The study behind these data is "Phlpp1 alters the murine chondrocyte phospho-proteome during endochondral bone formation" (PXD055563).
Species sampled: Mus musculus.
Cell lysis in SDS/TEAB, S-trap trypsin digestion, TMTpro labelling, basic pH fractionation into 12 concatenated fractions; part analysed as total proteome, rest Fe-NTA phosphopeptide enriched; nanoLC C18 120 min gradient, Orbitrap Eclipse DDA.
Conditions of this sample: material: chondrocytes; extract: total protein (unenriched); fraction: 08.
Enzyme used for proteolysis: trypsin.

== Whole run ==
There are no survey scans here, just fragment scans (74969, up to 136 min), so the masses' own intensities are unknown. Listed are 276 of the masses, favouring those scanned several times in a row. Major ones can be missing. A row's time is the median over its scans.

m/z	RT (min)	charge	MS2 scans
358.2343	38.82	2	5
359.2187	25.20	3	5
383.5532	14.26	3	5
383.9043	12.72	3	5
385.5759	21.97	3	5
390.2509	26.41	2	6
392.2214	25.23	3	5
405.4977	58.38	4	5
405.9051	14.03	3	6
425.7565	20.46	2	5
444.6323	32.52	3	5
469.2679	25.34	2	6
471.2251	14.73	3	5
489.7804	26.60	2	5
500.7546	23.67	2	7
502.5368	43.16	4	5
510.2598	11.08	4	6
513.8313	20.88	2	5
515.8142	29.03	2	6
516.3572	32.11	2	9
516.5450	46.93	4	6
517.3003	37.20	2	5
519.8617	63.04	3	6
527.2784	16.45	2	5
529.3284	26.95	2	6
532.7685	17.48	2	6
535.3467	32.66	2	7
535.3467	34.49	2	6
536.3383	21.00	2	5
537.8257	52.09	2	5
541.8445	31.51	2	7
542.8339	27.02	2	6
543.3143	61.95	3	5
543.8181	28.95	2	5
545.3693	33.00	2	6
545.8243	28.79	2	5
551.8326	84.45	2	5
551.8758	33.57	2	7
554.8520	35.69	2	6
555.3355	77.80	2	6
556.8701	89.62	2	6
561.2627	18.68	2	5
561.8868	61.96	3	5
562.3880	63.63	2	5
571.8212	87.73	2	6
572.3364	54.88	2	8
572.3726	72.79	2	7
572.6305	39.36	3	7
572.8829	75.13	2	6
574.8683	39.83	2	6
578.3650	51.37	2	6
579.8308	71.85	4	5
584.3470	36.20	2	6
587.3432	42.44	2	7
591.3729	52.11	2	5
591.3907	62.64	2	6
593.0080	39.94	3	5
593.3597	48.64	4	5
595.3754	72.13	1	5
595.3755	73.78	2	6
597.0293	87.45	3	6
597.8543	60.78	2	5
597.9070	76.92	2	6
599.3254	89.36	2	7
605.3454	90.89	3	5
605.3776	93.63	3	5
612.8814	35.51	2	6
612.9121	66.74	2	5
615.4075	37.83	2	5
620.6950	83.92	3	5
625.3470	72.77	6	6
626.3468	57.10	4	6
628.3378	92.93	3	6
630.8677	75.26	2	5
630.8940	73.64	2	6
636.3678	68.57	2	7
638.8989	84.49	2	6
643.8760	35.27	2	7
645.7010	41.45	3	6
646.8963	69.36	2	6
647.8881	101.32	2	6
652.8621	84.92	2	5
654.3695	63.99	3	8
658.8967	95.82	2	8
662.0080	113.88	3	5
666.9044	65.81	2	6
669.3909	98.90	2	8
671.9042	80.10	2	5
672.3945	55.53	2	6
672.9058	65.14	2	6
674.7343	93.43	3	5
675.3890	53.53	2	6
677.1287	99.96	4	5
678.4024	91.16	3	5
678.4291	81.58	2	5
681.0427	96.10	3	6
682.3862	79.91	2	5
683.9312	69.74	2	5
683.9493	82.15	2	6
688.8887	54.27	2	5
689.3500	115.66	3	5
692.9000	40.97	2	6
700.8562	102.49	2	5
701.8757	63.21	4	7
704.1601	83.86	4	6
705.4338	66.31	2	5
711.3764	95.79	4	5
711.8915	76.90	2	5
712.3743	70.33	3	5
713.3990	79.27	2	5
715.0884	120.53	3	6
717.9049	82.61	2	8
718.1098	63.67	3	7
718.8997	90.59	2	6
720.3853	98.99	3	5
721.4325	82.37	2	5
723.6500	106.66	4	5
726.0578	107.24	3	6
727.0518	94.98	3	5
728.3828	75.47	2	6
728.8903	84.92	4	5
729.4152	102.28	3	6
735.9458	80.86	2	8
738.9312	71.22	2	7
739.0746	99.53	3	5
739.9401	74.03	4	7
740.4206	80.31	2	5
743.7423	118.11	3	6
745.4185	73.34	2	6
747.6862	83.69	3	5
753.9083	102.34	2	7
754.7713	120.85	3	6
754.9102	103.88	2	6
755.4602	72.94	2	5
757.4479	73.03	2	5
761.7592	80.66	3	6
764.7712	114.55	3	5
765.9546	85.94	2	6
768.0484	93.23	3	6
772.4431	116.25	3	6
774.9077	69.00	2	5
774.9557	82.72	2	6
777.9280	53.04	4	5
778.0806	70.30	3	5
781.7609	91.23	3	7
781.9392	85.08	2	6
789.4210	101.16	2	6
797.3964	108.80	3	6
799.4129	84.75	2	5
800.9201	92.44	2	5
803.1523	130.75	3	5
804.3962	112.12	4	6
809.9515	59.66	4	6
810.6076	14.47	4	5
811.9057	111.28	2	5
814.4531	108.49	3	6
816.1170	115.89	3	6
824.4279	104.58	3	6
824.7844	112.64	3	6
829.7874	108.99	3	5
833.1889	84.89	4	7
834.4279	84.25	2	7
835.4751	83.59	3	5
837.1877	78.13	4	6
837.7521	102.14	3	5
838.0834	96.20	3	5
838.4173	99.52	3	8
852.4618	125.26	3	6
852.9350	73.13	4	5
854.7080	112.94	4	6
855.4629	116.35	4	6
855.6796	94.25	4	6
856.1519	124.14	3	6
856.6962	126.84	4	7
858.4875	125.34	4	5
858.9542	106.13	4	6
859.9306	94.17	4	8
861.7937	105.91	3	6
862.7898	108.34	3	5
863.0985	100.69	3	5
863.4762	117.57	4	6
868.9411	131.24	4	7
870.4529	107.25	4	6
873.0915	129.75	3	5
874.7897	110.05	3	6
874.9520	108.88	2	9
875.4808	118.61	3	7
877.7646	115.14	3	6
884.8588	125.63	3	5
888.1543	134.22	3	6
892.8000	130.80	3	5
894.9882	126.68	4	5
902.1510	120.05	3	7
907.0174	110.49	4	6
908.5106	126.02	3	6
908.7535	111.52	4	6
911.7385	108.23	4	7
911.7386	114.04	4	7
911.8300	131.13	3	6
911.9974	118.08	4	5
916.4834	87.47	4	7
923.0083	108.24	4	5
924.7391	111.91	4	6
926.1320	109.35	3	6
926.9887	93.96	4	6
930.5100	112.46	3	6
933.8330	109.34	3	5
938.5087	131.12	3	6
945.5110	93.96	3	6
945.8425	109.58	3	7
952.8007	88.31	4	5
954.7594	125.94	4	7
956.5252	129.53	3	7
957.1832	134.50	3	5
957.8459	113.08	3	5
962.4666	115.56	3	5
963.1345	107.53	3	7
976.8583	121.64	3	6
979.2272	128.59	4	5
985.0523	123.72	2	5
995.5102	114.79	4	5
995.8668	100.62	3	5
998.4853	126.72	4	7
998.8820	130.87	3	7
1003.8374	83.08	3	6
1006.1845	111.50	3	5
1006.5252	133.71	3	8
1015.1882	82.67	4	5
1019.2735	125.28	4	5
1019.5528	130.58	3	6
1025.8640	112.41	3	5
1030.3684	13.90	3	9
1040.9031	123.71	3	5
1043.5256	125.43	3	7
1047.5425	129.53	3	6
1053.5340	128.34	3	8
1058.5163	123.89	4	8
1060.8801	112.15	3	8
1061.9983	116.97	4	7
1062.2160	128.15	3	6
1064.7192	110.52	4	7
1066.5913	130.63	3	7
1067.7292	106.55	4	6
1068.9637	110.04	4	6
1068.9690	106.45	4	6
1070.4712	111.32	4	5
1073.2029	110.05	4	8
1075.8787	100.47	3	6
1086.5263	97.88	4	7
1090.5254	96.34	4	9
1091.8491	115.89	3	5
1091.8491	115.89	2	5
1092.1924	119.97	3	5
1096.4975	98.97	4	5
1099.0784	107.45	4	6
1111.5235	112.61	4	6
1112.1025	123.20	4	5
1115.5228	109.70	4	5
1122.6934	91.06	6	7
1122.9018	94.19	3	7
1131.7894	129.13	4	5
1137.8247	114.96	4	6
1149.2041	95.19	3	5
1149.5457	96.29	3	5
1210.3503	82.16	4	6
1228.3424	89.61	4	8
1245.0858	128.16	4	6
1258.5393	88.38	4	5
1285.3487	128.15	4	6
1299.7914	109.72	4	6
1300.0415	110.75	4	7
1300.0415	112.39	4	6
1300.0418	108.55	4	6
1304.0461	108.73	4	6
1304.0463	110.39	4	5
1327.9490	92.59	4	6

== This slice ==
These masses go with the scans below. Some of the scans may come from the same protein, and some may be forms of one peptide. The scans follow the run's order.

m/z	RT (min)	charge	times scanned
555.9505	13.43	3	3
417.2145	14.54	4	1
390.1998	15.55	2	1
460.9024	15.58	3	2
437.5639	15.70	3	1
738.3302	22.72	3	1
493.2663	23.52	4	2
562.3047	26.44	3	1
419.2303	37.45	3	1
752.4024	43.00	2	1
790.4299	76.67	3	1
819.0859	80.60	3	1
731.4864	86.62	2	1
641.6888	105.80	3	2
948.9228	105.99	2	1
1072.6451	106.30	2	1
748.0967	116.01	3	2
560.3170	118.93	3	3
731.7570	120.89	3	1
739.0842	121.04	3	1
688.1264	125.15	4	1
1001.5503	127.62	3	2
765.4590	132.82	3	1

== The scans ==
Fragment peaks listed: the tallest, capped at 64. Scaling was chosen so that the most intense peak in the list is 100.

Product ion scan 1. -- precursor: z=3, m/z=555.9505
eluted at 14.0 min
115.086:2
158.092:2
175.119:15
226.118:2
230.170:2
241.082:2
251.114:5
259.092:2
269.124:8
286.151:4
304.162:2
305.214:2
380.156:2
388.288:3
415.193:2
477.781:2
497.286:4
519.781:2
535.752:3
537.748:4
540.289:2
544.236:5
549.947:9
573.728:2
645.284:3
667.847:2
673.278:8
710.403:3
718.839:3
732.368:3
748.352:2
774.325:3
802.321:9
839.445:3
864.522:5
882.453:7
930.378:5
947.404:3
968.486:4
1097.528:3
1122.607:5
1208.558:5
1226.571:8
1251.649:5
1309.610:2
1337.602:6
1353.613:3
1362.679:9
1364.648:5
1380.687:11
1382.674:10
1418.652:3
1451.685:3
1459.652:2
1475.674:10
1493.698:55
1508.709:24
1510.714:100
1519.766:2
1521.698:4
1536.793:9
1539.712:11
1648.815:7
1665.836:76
Peptide candidates:
* EREEEEQK(tmtpro)ER | 0.99
From: Apoptotic chromatin condensation inducer in the nucleus (Acin1, Q9JIX8)
Ion assignments:
| m/z | ion |
|---|---|
| 175.119 | y1 |
| 304.162 | y2 |
| 864.522 | y4 |
| 497.286 | y5(2+) |
| 1122.607 | y6 |
| 1251.649 | y7 |
| 1380.687 | y8 |
| 1536.793 | y9 |
| 286.151 | b2 |
| 415.193 | b3 |
| 544.236 | b4 |
| 673.278 | b5 |
| 802.321 | b6 |
| 930.378 | b7 |
| 1362.679 | b8 |
| 158.092 | y1-17 |
| 1519.766 | y9-17 |
| 269.124 | b2-17 |
| 645.284 | a5 |
| 774.325 | a6 |
| 549.947 | precursor-18(3+) |
| 1665.836 | precursor |
| 305.214 | cleaved tag |

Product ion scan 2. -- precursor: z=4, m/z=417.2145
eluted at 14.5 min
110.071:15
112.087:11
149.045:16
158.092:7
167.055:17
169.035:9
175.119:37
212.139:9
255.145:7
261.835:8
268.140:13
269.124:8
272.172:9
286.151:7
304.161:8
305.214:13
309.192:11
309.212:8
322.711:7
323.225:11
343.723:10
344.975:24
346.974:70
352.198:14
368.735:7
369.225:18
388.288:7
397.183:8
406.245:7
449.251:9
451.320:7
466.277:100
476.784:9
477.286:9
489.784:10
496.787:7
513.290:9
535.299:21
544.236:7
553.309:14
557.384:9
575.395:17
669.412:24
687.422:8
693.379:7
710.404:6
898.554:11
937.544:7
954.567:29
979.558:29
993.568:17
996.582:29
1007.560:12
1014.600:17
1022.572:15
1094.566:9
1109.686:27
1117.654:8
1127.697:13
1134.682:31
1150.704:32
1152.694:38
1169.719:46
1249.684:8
Same neutral mass as scan 1, in a different charge state. The peaks in common include scan 1's b2, b4, y1 and y2.
Peptide candidates:
* EREEEEQK(tmtpro)ER | 0.90
From: Apoptotic chromatin condensation inducer in the nucleus (Acin1, Q9JIX8)
Ion assignments:
| m/z | ion |
|---|---|
| 175.119 | y1 |
| 304.161 | y2 |
| 368.735 | y3(2+) |
| 993.568 | y5 |
| 286.151 | b2 |
| 544.236 | b4 |
| 158.092 | y1-17 |
| 268.140 | b2-18 |
| 269.124 | b2-17 |
| 397.183 | b3-18 |
| 112.087 | immonium R-17 |
| 305.214 | cleaved tag |

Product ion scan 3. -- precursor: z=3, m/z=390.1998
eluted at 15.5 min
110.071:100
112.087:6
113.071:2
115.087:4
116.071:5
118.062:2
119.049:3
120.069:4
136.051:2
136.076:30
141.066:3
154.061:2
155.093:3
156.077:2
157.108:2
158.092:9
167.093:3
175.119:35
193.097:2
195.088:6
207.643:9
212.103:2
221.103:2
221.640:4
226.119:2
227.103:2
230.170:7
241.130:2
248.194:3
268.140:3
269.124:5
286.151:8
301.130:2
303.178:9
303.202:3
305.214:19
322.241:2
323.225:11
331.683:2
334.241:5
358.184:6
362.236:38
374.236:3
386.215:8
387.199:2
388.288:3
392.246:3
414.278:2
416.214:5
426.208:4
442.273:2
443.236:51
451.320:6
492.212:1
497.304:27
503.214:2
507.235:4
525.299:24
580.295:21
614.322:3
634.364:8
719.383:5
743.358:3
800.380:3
Peptide candidates:
* (tmtpro)-GYHGM(ox)QR | 0.99
From: Pseudouridylate synthase 1 homolog (Pus1, Q9WU56)
Ion assignments:
| m/z | ion |
|---|---|
| 175.119 | y1 |
| 303.178 | y2 |
| 507.235 | y4 |
| 362.236 | b1 |
| 525.299 | b2 |
| 331.683 | b3(2+) |
| 719.383 | b4 |
| 157.108 | y1-18 |
| 158.092 | y1-17 |
| 286.151 | y2-17 |
| 386.215 | y3-64 |
| 443.236 | y4-64 |
| 580.295 | y5-64 |
| 743.358 | y6-64 |
| 334.241 | a1 |
| 497.304 | a2 |
| 634.364 | a3 |
| 167.093 | internal-HG-28 |
| 195.088 | internal-HG |
| 301.130 | internal-YH |
| 110.071 | immonium H |
| 112.087 | immonium R-17 |
| 136.076 | immonium Y |
| 305.214 | cleaved tag |

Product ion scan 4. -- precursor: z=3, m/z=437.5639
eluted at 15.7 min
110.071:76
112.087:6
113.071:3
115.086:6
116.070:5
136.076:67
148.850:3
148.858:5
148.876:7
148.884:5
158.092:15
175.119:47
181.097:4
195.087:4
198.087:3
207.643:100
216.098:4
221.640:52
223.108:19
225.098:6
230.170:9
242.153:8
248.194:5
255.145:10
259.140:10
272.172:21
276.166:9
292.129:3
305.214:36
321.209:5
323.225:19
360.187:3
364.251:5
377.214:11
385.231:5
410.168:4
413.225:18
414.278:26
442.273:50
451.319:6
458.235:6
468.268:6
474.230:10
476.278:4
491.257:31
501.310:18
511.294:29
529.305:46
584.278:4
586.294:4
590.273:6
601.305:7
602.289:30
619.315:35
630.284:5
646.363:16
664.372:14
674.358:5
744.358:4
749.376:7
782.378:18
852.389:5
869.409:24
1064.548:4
Peptide candidates:
* (tmtpro)-HSYQNTTR | 0.99
From: Zinc finger and BTB domain-containing protein 1 (Zbtb1, Q91VL9)
Ion assignments:
| m/z | ion |
|---|---|
| 175.119 | y1 |
| 276.166 | y2 |
| 377.214 | y3 |
| 491.257 | y4 |
| 619.315 | y5 |
| 782.378 | y6 |
| 869.409 | y7 |
| 442.273 | b1 |
| 221.640 | b1(2+) |
| 529.305 | b2 |
| 158.092 | y1-17 |
| 259.140 | y2-17 |
| 360.187 | y3-17 |
| 474.230 | y4-17 |
| 601.305 | y5-18 |
| 602.289 | y5-17 |
| 852.389 | y7-17 |
| 511.294 | b2-18 |
| 674.358 | b3-18 |
| 414.278 | a1 |
| 501.310 | a2 |
| 664.372 | a3 |
| 198.087 | internal-NT-18 |
| 216.098 | internal-NT |
| 292.129 | internal-YQ |
| 110.071 | immonium H |
| 112.087 | immonium R-17 |
| 136.076 | immonium Y |
| 305.214 | cleaved tag |

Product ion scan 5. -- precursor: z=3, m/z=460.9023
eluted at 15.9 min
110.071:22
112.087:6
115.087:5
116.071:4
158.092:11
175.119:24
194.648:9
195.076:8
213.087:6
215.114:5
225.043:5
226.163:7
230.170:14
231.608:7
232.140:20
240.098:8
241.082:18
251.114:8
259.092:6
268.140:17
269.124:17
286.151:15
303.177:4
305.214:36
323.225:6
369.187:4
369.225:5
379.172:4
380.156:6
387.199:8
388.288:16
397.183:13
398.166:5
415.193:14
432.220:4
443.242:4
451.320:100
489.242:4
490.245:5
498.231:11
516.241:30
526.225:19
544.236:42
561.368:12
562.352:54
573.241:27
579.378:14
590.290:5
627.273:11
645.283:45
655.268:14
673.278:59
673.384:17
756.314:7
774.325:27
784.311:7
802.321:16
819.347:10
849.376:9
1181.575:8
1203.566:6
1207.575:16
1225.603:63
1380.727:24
Relative to scan 2, this peptide measures about 285.14 Da lighter. Shared peaks include scan 2's b2 and b4. Shifted by that mass, divided by the ion's charge: that scan's y3(2+) to 226.163 (y1(2+) here).
Peptide candidates:
* EREEEEQK(tmtpro) | 0.99
From: Apoptotic chromatin condensation inducer in the nucleus (Acin1, Q9JIX8) (or a close relative)
Ion assignments:
| m/z | ion |
|---|---|
| 451.320 | y1 |
| 226.163 | y1(2+) |
| 579.378 | y2 |
| 286.151 | b2 |
| 415.193 | b3 |
| 544.236 | b4 |
| 673.278 | b5 |
| 802.321 | b6 |
| 561.368 | y2-18 |
| 562.352 | y2-17 |
| 268.140 | b2-18 |
| 269.124 | b2-17 |
| 397.183 | b3-18 |
| 398.166 | b3-17 |
| 526.225 | b4-18 |
| 655.268 | b5-18 |
| 784.311 | b6-18 |
| 387.199 | a3 |
| 516.241 | a4 |
| 645.283 | a5 |
| 774.325 | a6 |
| 241.082 | internal-EE-18 |
| 259.092 | internal-EE |
| 112.087 | immonium R-17 |
| 305.214 | cleaved tag |

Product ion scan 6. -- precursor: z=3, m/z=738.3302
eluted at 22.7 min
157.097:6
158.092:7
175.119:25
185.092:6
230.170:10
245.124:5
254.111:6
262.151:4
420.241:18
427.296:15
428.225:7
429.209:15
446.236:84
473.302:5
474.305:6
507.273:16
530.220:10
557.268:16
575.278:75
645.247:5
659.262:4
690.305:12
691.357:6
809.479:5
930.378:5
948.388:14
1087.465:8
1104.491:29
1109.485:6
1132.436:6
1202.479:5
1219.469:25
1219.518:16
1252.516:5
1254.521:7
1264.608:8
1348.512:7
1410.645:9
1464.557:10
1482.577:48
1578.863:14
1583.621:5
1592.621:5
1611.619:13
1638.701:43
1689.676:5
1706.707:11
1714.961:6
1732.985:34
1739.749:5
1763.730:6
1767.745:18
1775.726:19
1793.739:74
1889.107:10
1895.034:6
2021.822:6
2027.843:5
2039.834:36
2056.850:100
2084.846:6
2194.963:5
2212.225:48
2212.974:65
Peptide candidates:
* (tmtpro)-DSPSSSEDREEDEPSSR | 0.99
From: Torsin-1A-interacting protein 1 (Tor1aip1, Q921T2)
Ion assignments:
| m/z | ion |
|---|---|
| 175.119 | y1 |
| 262.151 | y2 |
| 446.236 | y4 |
| 575.278 | y5 |
| 690.305 | y6 |
| 948.388 | y8 |
| 1104.491 | y9 |
| 1219.518 | y10 |
| 1706.707 | y15 |
| 1793.739 | y16 |
| 420.241 | b1 |
| 507.273 | b2 |
| 691.357 | b4 |
| 1109.485 | b8 |
| 1638.701 | b12 |
| 1767.745 | b13 |
| 158.092 | y1-17 |
| 245.124 | y2-17 |
| 428.225 | y4-18 |
| 429.209 | y4-17 |
| 557.268 | y5-18 |
| 930.378 | y8-18 |
| 1087.465 | y9-17 |
| 1592.621 | y14-17 |
| 1689.676 | y15-17 |
| 1775.726 | y16-18 |
| 2021.822 | b16-17 |
| 1739.749 | a13 |
| 2212.974 | precursor |
| 157.097 | internal-SP-28 |
| 185.092 | internal-SP |
| 530.220 | internal-EDRE |

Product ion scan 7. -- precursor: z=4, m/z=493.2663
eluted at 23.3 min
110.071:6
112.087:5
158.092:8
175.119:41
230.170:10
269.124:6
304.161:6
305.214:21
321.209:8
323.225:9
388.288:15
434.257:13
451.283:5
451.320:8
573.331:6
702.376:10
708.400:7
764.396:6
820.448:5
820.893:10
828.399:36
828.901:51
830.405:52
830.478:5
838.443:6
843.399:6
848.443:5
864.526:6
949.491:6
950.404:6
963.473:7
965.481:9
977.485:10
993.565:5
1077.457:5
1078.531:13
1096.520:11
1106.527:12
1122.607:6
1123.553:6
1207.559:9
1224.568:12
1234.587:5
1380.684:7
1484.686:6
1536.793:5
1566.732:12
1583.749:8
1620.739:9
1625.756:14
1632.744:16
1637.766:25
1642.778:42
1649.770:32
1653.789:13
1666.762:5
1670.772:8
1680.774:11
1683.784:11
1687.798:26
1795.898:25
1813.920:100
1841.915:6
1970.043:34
Against scan 1, the neutral mass is about 304.21 Da heavier. Recurring here: that scan's y1, y2, y4, y6, y8 and y9. Moved by the same mass: scan 1's b4 to 848.443, b5 to 977.485, b6 to 1106.527, b7 to 1234.587.
Peptide candidates:
* (tmtpro)-EREEEEQK(tmtpro)ER | 0.99
From: Apoptotic chromatin condensation inducer in the nucleus (Acin1, Q9JIX8)
Ion assignments:
| m/z | ion |
|---|---|
| 175.119 | y1 |
| 304.161 | y2 |
| 864.526 | y4 |
| 993.565 | y5 |
| 1122.607 | y6 |
| 1380.684 | y8 |
| 1536.793 | y9 |
| 434.257 | b1 |
| 848.443 | b4 |
| 977.485 | b5 |
| 1106.527 | b6 |
| 1234.587 | b7 |
| 158.092 | y1-17 |
| 573.331 | b2-17 |
| 702.376 | b3-17 |
| 820.448 | a4 |
| 949.491 | a5 |
| 1078.531 | a6 |
| 1970.043 | precursor |
| 112.087 | immonium R-17 |
| 305.214 | cleaved tag |

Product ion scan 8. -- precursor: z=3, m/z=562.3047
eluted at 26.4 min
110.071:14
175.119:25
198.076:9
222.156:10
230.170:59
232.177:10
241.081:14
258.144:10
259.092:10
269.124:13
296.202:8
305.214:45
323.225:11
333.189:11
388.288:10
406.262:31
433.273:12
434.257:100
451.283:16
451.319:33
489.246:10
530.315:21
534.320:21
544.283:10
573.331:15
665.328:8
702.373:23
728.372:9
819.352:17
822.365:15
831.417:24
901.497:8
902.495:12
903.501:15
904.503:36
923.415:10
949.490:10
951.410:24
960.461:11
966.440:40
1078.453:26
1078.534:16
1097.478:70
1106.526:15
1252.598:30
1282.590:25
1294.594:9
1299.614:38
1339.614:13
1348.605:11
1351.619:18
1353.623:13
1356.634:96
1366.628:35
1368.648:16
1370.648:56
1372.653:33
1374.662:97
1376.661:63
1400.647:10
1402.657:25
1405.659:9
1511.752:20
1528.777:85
Peptide candidates:
* (tmtpro)-EREEEEQK(tmtpro) | 0.99
From: Apoptotic chromatin condensation inducer in the nucleus (Acin1, Q9JIX8) (or a close relative)
Ion assignments:
| m/z | ion |
|---|---|
| 451.319 | y1 |
| 434.257 | b1 |
| 489.246 | b5(2+) |
| 1106.526 | b6 |
| 949.490 | y5-17 |
| 1078.534 | y6-17 |
| 573.331 | b2-17 |
| 702.373 | b3-17 |
| 831.417 | b4-17 |
| 960.461 | b5-17 |
| 406.262 | a1 |
| 305.214 | cleaved tag |

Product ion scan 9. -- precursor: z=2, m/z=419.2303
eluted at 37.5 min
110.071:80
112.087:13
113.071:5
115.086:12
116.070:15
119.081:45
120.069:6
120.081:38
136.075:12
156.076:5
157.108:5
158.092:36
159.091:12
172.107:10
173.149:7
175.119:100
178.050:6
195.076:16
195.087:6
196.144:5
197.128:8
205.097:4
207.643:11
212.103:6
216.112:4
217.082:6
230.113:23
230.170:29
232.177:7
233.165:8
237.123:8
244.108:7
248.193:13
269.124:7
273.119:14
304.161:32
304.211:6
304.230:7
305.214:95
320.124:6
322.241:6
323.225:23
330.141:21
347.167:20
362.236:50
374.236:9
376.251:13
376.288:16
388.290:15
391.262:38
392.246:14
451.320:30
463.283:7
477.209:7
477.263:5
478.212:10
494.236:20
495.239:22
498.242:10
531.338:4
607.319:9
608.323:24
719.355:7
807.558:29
Peptide candidates: unassigned

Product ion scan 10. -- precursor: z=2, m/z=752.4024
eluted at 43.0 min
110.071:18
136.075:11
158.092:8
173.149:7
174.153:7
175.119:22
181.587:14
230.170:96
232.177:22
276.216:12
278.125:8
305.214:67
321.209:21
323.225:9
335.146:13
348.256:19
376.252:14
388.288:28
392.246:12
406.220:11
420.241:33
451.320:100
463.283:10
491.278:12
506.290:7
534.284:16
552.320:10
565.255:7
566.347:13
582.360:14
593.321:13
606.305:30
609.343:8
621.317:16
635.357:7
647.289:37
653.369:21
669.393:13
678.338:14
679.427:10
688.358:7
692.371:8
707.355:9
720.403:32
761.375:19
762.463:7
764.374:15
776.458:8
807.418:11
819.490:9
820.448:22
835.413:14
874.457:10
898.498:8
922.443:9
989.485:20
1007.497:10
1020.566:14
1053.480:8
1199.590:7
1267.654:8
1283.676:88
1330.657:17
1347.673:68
Peptide candidates:
* (tmtpro)-GEDTGASMK(tmtpro) | 0.99
From: Nuclear speckle splicing regulatory protein 1 (Nsrp1, Q5NCR9)
Ion assignments:
| m/z | ion |
|---|---|
| 451.320 | y1 |
| 582.360 | y2 |
| 669.393 | y3 |
| 898.498 | y6 |
| 491.278 | b2 |
| 606.305 | b3 |
| 707.355 | b4 |
| 764.374 | b5 |
| 835.413 | b6 |
| 922.443 | b7 |
| 1053.480 | b8 |
| 463.283 | a2 |
| 807.418 | a6 |
| 305.214 | cleaved tag |

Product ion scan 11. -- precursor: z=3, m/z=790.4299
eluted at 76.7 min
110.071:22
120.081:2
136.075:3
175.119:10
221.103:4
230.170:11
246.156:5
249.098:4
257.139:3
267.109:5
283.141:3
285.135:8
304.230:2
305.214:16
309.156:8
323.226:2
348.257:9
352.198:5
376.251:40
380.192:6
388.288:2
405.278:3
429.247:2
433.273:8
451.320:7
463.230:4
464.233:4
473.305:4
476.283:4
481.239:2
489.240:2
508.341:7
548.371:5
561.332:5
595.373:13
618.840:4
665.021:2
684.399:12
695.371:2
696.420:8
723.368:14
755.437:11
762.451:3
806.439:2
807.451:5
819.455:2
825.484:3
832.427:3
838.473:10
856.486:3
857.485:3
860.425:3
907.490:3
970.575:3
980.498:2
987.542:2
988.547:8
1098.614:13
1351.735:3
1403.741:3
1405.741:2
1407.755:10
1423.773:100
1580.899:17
Peptide candidates:
* (tmtpro)-APPNATLEHFYQTSGK(tmtpro) | 0.99
From: Ceramide synthase 2 (Cers2, Q924Z4)
Ion assignments:
| m/z | ion |
|---|---|
| 451.320 | y1 |
| 508.341 | y2 |
| 595.373 | y3 |
| 696.420 | y4 |
| 987.542 | y6 |
| 376.251 | b1 |
| 473.305 | b2 |
| 684.399 | b4 |
| 755.437 | b5 |
| 856.486 | b6 |
| 1098.614 | b8 |
| 807.451 | y5-17 |
| 838.473 | b6-18 |
| 348.257 | a1 |
| 283.141 | internal-PNA |
| 309.156 | internal-PPN |
| 380.192 | internal-LEH |
| 481.239 | internal-TLEH |
| 110.071 | immonium H |
| 120.081 | immonium F |
| 136.075 | immonium Y |
| 305.214 | cleaved tag |

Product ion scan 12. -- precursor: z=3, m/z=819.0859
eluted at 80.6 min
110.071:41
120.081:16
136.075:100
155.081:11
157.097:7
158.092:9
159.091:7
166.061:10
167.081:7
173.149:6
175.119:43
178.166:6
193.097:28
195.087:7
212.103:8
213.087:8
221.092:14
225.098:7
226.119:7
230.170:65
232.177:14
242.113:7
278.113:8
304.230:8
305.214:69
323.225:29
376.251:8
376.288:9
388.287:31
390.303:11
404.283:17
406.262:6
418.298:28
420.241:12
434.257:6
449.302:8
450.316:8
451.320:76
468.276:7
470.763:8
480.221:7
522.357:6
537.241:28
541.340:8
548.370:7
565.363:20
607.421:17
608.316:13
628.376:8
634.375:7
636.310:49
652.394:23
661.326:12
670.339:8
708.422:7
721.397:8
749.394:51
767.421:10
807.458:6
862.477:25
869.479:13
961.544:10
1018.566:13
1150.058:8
Peptide candidates:
* NLDHGVLLVGYGYEGTDSNK(tmtpro) | 0.99
From: Procathepsin L (Ctsl, P06797)
Ion assignments:
| m/z | ion |
|---|---|
| 451.320 | y1 |
| 565.363 | y2 |
| 652.394 | y3 |
| 767.421 | y4 |
| 480.221 | b4 |
| 537.241 | b5 |
| 636.310 | b6 |
| 749.394 | b7 |
| 862.477 | b8 |
| 961.544 | b9 |
| 1018.566 | b10 |
| 608.316 | a6 |
| 721.397 | a7 |
| 157.097 | internal-GV |
| 193.097 | internal-GY-28 |
| 195.087 | internal-HG |
| 221.092 | internal-GY |
| 278.113 | internal-GYG |
| 110.071 | immonium H |
| 136.075 | immonium Y |
| 305.214 | cleaved tag |

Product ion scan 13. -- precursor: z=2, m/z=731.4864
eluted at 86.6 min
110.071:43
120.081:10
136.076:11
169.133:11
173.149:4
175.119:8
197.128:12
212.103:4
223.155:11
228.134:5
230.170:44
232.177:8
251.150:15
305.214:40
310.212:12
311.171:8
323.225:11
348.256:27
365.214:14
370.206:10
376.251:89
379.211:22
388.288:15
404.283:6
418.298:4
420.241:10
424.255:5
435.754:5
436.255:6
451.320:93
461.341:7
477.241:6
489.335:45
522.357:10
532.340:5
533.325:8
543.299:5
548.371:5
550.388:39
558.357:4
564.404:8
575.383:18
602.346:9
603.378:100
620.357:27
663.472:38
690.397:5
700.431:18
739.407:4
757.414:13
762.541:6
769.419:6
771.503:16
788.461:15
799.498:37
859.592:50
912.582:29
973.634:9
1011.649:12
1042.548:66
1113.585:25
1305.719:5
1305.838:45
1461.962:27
Peptide candidates:
* (tmtpro)-ALNPVLVK(tmtpro) | 0.99
From: Sulfate transporter (Slc26a2, Q62273)
Ion assignments:
| m/z | ion |
|---|---|
| 451.320 | y1 |
| 550.388 | y2 |
| 663.472 | y3 |
| 762.541 | y4 |
| 859.592 | y5 |
| 973.634 | y6 |
| 376.251 | b1 |
| 489.335 | b2 |
| 603.378 | b3 |
| 700.431 | b4 |
| 799.498 | b5 |
| 912.582 | b6 |
| 1011.649 | b7 |
| 348.256 | a1 |
| 461.341 | a2 |
| 575.383 | a3 |
| 771.503 | a5 |
| 1461.962 | precursor |
| 169.133 | internal-PV-28 |
| 197.128 | internal-PV |
| 212.103 | internal-NP |
| 228.134 | internal-LN |
| 310.212 | internal-PVL |
| 311.171 | internal-NPV |
| 424.255 | internal-LNPV |
| 305.214 | cleaved tag |

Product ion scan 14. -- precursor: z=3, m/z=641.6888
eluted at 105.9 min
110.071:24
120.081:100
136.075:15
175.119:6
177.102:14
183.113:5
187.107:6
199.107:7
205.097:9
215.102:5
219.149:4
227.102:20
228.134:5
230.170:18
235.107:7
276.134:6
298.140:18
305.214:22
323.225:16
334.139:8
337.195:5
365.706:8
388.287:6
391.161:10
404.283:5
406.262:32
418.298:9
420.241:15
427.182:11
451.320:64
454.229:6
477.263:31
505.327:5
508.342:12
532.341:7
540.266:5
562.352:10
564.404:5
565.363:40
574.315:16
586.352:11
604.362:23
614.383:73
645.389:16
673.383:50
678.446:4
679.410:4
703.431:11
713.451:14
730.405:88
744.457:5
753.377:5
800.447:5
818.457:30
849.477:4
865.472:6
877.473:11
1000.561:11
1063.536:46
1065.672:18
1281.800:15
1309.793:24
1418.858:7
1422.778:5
Peptide candidates:
* (tmtpro)-DGPVGFADFVYK(tmtpro) | 0.99
From: Exportin-T (Xpot, Q9CRT8)
Ion assignments:
| m/z | ion |
|---|---|
| 451.320 | y1 |
| 614.383 | y2 |
| 713.451 | y3 |
| 420.241 | b1 |
| 477.263 | b2 |
| 574.315 | b3 |
| 673.383 | b4 |
| 730.405 | b5 |
| 877.473 | b6 |
| 1063.536 | b8 |
| 645.389 | a4 |
| 849.477 | a6 |
| 177.102 | internal-GF-28 |
| 205.097 | internal-GF |
| 276.134 | internal-GFA |
| 334.139 | internal-FAD |
| 391.161 | internal-GFAD |
| 120.081 | immonium F |
| 136.075 | immonium Y |
| 305.214 | cleaved tag |

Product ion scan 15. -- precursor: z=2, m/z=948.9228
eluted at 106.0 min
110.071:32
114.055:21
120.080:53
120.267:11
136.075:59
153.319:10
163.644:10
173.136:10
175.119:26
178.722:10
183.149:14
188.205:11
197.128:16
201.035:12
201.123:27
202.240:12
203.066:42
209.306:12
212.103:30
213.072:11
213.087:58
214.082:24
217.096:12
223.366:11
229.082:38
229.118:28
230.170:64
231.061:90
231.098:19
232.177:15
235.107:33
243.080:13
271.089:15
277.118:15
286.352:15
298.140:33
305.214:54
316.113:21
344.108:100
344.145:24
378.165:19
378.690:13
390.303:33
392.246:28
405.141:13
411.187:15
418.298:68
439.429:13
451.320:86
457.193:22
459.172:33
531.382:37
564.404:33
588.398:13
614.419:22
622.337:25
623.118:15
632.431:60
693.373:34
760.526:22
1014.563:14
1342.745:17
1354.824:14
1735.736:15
Peptide candidates: unassigned

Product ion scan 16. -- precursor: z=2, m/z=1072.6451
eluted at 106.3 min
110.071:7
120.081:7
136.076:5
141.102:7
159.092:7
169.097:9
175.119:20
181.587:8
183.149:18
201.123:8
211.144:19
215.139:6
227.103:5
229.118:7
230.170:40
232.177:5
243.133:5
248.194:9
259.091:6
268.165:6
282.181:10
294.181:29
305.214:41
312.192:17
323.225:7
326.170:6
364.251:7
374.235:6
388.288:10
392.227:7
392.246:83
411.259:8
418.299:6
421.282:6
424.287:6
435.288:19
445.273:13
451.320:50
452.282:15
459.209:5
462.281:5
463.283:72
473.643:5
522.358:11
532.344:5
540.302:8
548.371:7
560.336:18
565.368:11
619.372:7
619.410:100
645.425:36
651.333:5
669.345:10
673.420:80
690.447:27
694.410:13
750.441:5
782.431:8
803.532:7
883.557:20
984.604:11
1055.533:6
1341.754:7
Peptide candidates:
* (tmtpro)-SAPLPLTVEELAPAK(tmtpro) | 0.99
From: a variant or close relative of Apoptotic chromatin condensation inducer in the nucleus (Acin1, Q9JIX8)
Ion assignments:
| m/z | ion |
|---|---|
| 451.320 | y1 |
| 522.358 | y2 |
| 619.410 | y3 |
| 690.447 | y4 |
| 803.532 | y5 |
| 392.246 | b1 |
| 463.283 | b2 |
| 560.336 | b3 |
| 673.420 | b4 |
| 883.557 | b6 |
| 984.604 | b7 |
| 1341.754 | b10 |
| 445.273 | b2-18 |
| 364.251 | a1 |
| 435.288 | a2 |
| 532.344 | a3 |
| 645.425 | a4 |
| 141.102 | internal-AP-28 |
| 169.097 | internal-AP |
| 183.149 | internal-PL-28 |
| 201.123 | internal-TV |
| 211.144 | internal-PL |
| 215.139 | internal-LT |
| 229.118 | internal-VE |
| 243.133 | internal-EL |
| 259.091 | internal-EE |
| 282.181 | internal-APL |
| 294.181 | internal-PLT-18 |
| 312.192 | internal-PLT |
| 411.259 | internal-PLTV |
| 421.282 | internal-PLPL |
| 459.209 | internal-TVEE |
| 540.302 | internal-PLTVE |
| 669.345 | internal-PLTVEE |
| 305.214 | cleaved tag |

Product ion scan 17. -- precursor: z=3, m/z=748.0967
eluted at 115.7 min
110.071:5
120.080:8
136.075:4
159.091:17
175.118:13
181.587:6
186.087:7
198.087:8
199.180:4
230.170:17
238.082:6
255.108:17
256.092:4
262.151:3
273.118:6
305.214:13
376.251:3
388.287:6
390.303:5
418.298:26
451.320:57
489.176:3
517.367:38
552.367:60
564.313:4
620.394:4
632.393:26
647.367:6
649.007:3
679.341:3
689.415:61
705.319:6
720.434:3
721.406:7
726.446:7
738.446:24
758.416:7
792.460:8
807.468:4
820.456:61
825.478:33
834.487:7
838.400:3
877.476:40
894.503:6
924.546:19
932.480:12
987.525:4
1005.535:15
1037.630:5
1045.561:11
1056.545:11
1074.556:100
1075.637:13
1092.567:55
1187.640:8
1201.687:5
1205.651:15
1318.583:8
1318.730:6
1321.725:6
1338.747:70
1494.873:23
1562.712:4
Peptide candidates:
* (tmtpro)-LVN(deam)GMGQSLIVSWTK(tmtpro) | 0.99
From: Exportin-T (Xpot, Q9CRT8)
Ion assignments:
| m/z | ion |
|---|---|
| 451.320 | y1 |
| 552.367 | y2 |
| 738.446 | y3 |
| 825.478 | y4 |
| 924.546 | y5 |
| 1037.630 | y6 |
| 418.298 | b1 |
| 517.367 | b2 |
| 632.393 | b3 |
| 689.415 | b4 |
| 820.456 | b5 |
| 877.476 | b6 |
| 1005.535 | b7 |
| 1092.567 | b8 |
| 1205.651 | b9 |
| 1318.730 | b10 |
| 720.434 | y3-18 |
| 807.468 | y4-18 |
| 987.525 | b7-18 |
| 1074.556 | b8-18 |
| 1187.640 | b9-18 |
| 390.303 | a1 |
| 792.460 | a5 |
| 186.087 | internal-GQ |
| 255.108 | internal-GQS-18 |
| 273.118 | internal-GQS |
| 159.091 | immonium W |
| 305.214 | cleaved tag |

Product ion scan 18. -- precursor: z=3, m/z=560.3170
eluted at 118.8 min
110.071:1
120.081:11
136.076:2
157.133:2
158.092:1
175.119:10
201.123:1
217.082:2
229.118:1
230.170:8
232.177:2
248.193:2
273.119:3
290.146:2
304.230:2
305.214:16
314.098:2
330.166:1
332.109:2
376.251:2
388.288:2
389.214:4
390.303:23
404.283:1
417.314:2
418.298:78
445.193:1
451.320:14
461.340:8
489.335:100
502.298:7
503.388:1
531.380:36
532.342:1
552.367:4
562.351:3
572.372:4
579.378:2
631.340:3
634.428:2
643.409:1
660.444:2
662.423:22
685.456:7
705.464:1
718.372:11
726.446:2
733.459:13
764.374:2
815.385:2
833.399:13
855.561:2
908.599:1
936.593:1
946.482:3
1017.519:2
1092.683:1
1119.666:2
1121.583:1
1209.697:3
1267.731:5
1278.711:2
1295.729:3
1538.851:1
Peptide candidates:
* (tmtpro)-ILMAIDSELVDR | 0.99
From: Exportin-T (Xpot, Q9CRT8)
Ion assignments:
| m/z | ion |
|---|---|
| 175.119 | y1 |
| 290.146 | y2 |
| 389.214 | y3 |
| 502.298 | y4 |
| 631.340 | y5 |
| 718.372 | y6 |
| 833.399 | y7 |
| 946.482 | y8 |
| 1017.519 | y9 |
| 418.298 | b1 |
| 531.380 | b2 |
| 662.423 | b3 |
| 733.459 | b4 |
| 158.092 | y1-17 |
| 273.119 | y2-17 |
| 815.385 | y7-18 |
| 390.303 | a1 |
| 503.388 | a2 |
| 634.428 | a3 |
| 705.464 | a4 |
| 201.123 | internal-ID-28 |
| 217.082 | internal-SE |
| 229.118 | internal-ID |
| 314.098 | internal-DSE-18 |
| 330.166 | internal-SEL |
| 332.109 | internal-DSE |
| 445.193 | internal-IDSE |
| 305.214 | cleaved tag |

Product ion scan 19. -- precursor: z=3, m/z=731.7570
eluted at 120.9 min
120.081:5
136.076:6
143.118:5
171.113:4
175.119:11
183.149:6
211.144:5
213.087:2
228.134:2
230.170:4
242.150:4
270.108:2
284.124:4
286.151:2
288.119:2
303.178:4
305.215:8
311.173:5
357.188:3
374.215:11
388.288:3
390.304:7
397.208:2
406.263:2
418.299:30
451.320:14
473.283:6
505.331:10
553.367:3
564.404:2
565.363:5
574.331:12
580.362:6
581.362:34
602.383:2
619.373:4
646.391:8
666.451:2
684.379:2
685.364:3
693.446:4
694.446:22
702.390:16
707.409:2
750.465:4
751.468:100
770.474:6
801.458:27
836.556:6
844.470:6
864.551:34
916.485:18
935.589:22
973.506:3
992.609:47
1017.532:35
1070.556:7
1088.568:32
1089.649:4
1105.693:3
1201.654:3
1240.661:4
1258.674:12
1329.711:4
Peptide candidates:
* (tmtpro)-LYIGLAGLATDVQTVAQR | 0.99
From: Proteasome subunit beta type-3 (Psmb3, Q9R1P1)
Ion assignments:
| m/z | ion |
|---|---|
| 175.119 | y1 |
| 303.178 | y2 |
| 374.215 | y3 |
| 473.283 | y4 |
| 574.331 | y5 |
| 702.390 | y6 |
| 801.458 | y7 |
| 916.485 | y8 |
| 1017.532 | y9 |
| 1088.568 | y10 |
| 1201.654 | y11 |
| 1258.674 | y12 |
| 1329.711 | y13 |
| 418.299 | b1 |
| 581.362 | b2 |
| 694.446 | b3 |
| 751.468 | b4 |
| 864.551 | b5 |
| 935.589 | b6 |
| 992.609 | b7 |
| 1105.693 | b8 |
| 286.151 | y2-17 |
| 357.188 | y3-17 |
| 684.379 | y6-18 |
| 685.364 | y6-17 |
| 1070.556 | y10-18 |
| 1240.661 | y12-18 |
| 390.304 | a1 |
| 553.367 | a2 |
| 666.451 | a3 |
| 836.556 | a5 |
| 143.118 | internal-IG-28 |
| 171.113 | internal-IG |
| 228.134 | internal-VQ |
| 242.150 | internal-GLA |
| 270.108 | internal-ATD-18 |
| 288.119 | internal-ATD |
| 136.076 | immonium Y |
| 305.215 | cleaved tag |

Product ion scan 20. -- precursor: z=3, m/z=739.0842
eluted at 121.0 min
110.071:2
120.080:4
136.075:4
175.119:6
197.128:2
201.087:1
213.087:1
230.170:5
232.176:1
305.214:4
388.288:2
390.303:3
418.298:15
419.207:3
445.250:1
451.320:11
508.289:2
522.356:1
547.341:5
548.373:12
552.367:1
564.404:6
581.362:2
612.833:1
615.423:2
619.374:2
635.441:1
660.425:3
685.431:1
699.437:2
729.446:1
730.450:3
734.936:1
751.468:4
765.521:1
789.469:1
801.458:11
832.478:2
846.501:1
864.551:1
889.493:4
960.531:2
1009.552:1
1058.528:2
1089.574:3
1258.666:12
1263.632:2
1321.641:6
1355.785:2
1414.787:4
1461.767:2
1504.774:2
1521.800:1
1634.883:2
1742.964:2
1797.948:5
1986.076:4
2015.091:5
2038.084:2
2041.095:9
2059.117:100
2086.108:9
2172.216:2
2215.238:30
Peptide candidates:
* (tmtpro)-LYIGLAGLATDVQTVAQR with a sodium ion in place of a proton (+21.982 Da); the site is not settled | 0.40
From: Proteasome subunit beta type-3 (Psmb3, Q9R1P1), if the peptide is right
Ion assignments:
| m/z | ion |
|---|---|
| 175.119 | y1 |
| 801.458 | y7 |
| 1521.800 | y15 |
| 1634.883 | y16 |
| 1797.948 | y17 |
| 418.298 | b1 |
| 581.362 | b2 |
| 751.468 | b4 |
| 864.551 | b5 |
| 1414.787 | b11 |
| 1742.964 | b14 |
| 1263.632 | y12-17 |
| 1504.774 | y15-17 |
| 390.303 | a1 |
| 2215.238 | precursor |
| 136.075 | immonium Y |
| 305.214 | cleaved tag |

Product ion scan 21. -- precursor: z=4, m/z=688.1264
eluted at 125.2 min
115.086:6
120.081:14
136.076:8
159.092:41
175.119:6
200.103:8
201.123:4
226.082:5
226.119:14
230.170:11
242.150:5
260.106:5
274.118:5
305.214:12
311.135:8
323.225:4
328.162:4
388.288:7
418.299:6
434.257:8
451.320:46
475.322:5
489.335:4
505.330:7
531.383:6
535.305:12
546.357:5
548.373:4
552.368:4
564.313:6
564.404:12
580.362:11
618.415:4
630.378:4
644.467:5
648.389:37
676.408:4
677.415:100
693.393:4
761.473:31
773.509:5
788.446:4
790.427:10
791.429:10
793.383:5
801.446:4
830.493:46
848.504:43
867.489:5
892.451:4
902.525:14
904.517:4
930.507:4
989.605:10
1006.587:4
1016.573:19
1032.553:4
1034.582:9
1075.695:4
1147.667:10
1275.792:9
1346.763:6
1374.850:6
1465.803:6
Peptide candidates:
* (tmtpro)-ETLLSWLQAQMQNPQPEK(tmtpro) | 0.99
From: Exportin-T (Xpot, Q9CRT8)
Ion assignments:
| m/z | ion |
|---|---|
| 451.320 | y1 |
| 580.362 | y2 |
| 677.415 | y3 |
| 902.525 | y5 |
| 1016.573 | y6 |
| 434.257 | b1 |
| 535.305 | b2 |
| 648.389 | b3 |
| 761.473 | b4 |
| 848.504 | b5 |
| 1034.582 | b6 |
| 1147.667 | b7 |
| 1346.763 | b9 |
| 788.446 | y4-17 |
| 630.378 | b3-18 |
| 830.493 | b5-18 |
| 1006.587 | a6 |
| 200.103 | internal-QA |
| 201.123 | internal-LS |
| 226.119 | internal-PQ |
| 242.150 | internal-LQ |
| 260.106 | internal-QM |
| 274.118 | internal-SW |
| 328.162 | internal-QAQ |
| 159.092 | immonium W |
| 305.214 | cleaved tag |

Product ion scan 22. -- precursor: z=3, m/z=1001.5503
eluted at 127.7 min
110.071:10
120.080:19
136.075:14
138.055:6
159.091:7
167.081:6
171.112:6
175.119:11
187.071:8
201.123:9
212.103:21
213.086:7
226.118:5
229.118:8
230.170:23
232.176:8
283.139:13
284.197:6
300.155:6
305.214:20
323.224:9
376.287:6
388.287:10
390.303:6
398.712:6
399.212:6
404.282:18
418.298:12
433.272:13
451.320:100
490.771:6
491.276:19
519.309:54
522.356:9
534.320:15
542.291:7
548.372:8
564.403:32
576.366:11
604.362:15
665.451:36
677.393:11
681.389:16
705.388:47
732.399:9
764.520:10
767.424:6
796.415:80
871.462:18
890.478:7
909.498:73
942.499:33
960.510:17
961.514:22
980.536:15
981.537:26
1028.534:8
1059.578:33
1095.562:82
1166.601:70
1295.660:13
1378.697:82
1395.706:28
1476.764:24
Peptide candidates:
* (tmtpro)-QTFDLADAQTVLALSEC(cam)AVTLK(tmtpro) | 0.99
From: Exportin-T (Xpot, Q9CRT8)
Ion assignments:
| m/z | ion |
|---|---|
| 451.320 | y1 |
| 564.403 | y2 |
| 665.451 | y3 |
| 764.520 | y4 |
| 433.272 | b1 |
| 534.320 | b2 |
| 681.389 | b3 |
| 796.415 | b4 |
| 909.498 | b5 |
| 980.536 | b6 |
| 1095.562 | b7 |
| 1166.601 | b8 |
| 1395.706 | b10 |
| 1476.764 | b11-18 |
| 171.112 | internal-AV |
| 187.071 | internal-AD |
| 201.123 | internal-TV |
| 229.118 | internal-DL |
| 284.197 | internal-VLA |
| 300.155 | internal-DLA |
| 120.080 | immonium F |
| 305.214 | cleaved tag |

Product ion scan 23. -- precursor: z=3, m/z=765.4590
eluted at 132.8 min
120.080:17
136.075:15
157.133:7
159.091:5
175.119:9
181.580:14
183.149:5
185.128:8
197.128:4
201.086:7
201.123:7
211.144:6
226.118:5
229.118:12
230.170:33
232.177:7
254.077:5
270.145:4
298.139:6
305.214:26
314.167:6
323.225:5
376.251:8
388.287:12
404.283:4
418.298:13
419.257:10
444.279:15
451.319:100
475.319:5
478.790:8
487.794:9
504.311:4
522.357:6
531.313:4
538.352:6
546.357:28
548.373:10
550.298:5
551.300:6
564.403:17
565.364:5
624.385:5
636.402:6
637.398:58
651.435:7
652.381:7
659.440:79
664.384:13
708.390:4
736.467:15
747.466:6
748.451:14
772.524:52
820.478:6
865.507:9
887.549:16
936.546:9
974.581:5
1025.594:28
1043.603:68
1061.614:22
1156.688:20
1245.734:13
Peptide candidates:
* (tmtpro)-LGALLDSSIAIAEVWK(tmtpro) | 0.99
From: Protein CUSTOS (Custos, Q3UY34)
Ion assignments:
| m/z | ion |
|---|---|
| 451.319 | y1 |
| 637.398 | y2 |
| 736.467 | y3 |
| 865.507 | y4 |
| 936.546 | y5 |
| 418.298 | b1 |
| 475.319 | b2 |
| 546.357 | b3 |
| 659.440 | b4 |
| 772.524 | b5 |
| 887.549 | b6 |
| 974.581 | b7 |
| 1061.614 | b8 |
| 1245.734 | b10 |
| 652.381 | y9-17(2+) |
| 1043.603 | b8-18 |
| 1156.688 | b9-18 |
| 157.133 | internal-AL-28 |
| 185.128 | internal-AL |
| 201.086 | internal-AE |
| 201.123 | internal-SI |
| 229.118 | internal-LD |
| 159.091 | immonium W |
| 305.214 | cleaved tag |

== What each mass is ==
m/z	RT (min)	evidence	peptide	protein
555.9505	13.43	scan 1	EREEEEQK(tmtpro)ER	Acin1
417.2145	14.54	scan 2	EREEEEQK(tmtpro)ER	Acin1
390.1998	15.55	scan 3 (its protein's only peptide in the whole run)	(tmtpro)-GYHGM(ox)QR	Pus1 (rests on one peptide)
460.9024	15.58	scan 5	EREEEEQK(tmtpro)	Acin1 (or a close relative)
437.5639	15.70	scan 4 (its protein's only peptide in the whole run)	(tmtpro)-HSYQNTTR	Zbtb1 (rests on one peptide)
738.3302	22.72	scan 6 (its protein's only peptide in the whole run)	(tmtpro)-DSPSSSEDREEDEPSSR	Tor1aip1 (rests on one peptide)
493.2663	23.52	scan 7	(tmtpro)-EREEEEQK(tmtpro)ER	Acin1
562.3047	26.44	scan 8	(tmtpro)-EREEEEQK(tmtpro)	Acin1 (or a close relative)
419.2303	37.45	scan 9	not assigned	-
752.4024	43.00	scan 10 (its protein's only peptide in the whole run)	(tmtpro)-GEDTGASMK(tmtpro)	Nsrp1 (rests on one peptide)
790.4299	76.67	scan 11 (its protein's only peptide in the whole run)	(tmtpro)-APPNATLEHFYQTSGK(tmtpro)	Cers2 (rests on one peptide)
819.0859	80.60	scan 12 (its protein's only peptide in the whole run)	NLDHGVLLVGYGYEGTDSNK(tmtpro)	Ctsl (rests on one peptide)
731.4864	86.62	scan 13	(tmtpro)-ALNPVLVK(tmtpro)	Slc26a2
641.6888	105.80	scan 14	(tmtpro)-DGPVGFADFVYK(tmtpro)	Xpot
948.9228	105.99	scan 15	not assigned	-
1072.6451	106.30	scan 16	(tmtpro)-SAPLPLTVEELAPAK(tmtpro)	a variant or close relative of Acin1
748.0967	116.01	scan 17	(tmtpro)-LVN(deam)GMGQSLIVSWTK(tmtpro)	Xpot
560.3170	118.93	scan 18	(tmtpro)-ILMAIDSELVDR	Xpot
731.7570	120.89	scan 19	(tmtpro)-LYIGLAGLATDVQTVAQR	Psmb3
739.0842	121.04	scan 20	(tmtpro)-LYIGLAGLATDVQTVAQR + a sodium ion in place of a proton (+21.982 Da) (site open) (only a guess)	Psmb3, if the peptide is right
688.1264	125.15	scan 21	(tmtpro)-ETLLSWLQAQMQNPQPEK(tmtpro)	Xpot
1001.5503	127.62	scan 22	(tmtpro)-QTFDLADAQTVLALSEC(cam)AVTLK(tmtpro)	Xpot
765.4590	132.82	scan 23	(tmtpro)-LGALLDSSIAIAEVWK(tmtpro)	Custos

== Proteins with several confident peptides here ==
- Scans 1, 2, 5, 7, 8 and 16: 3 peptides of Apoptotic chromatin condensation inducer in the nucleus (Acin1, Q9JIX8) or of its close relatives.
- Scans 14, 17, 18, 21 and 22: 5 peptides of Exportin-T (Xpot, Q9CRT8). These scans cover residues 81-98, 145-156, 295-309, 861-872 and 885-906 of its 963 residues.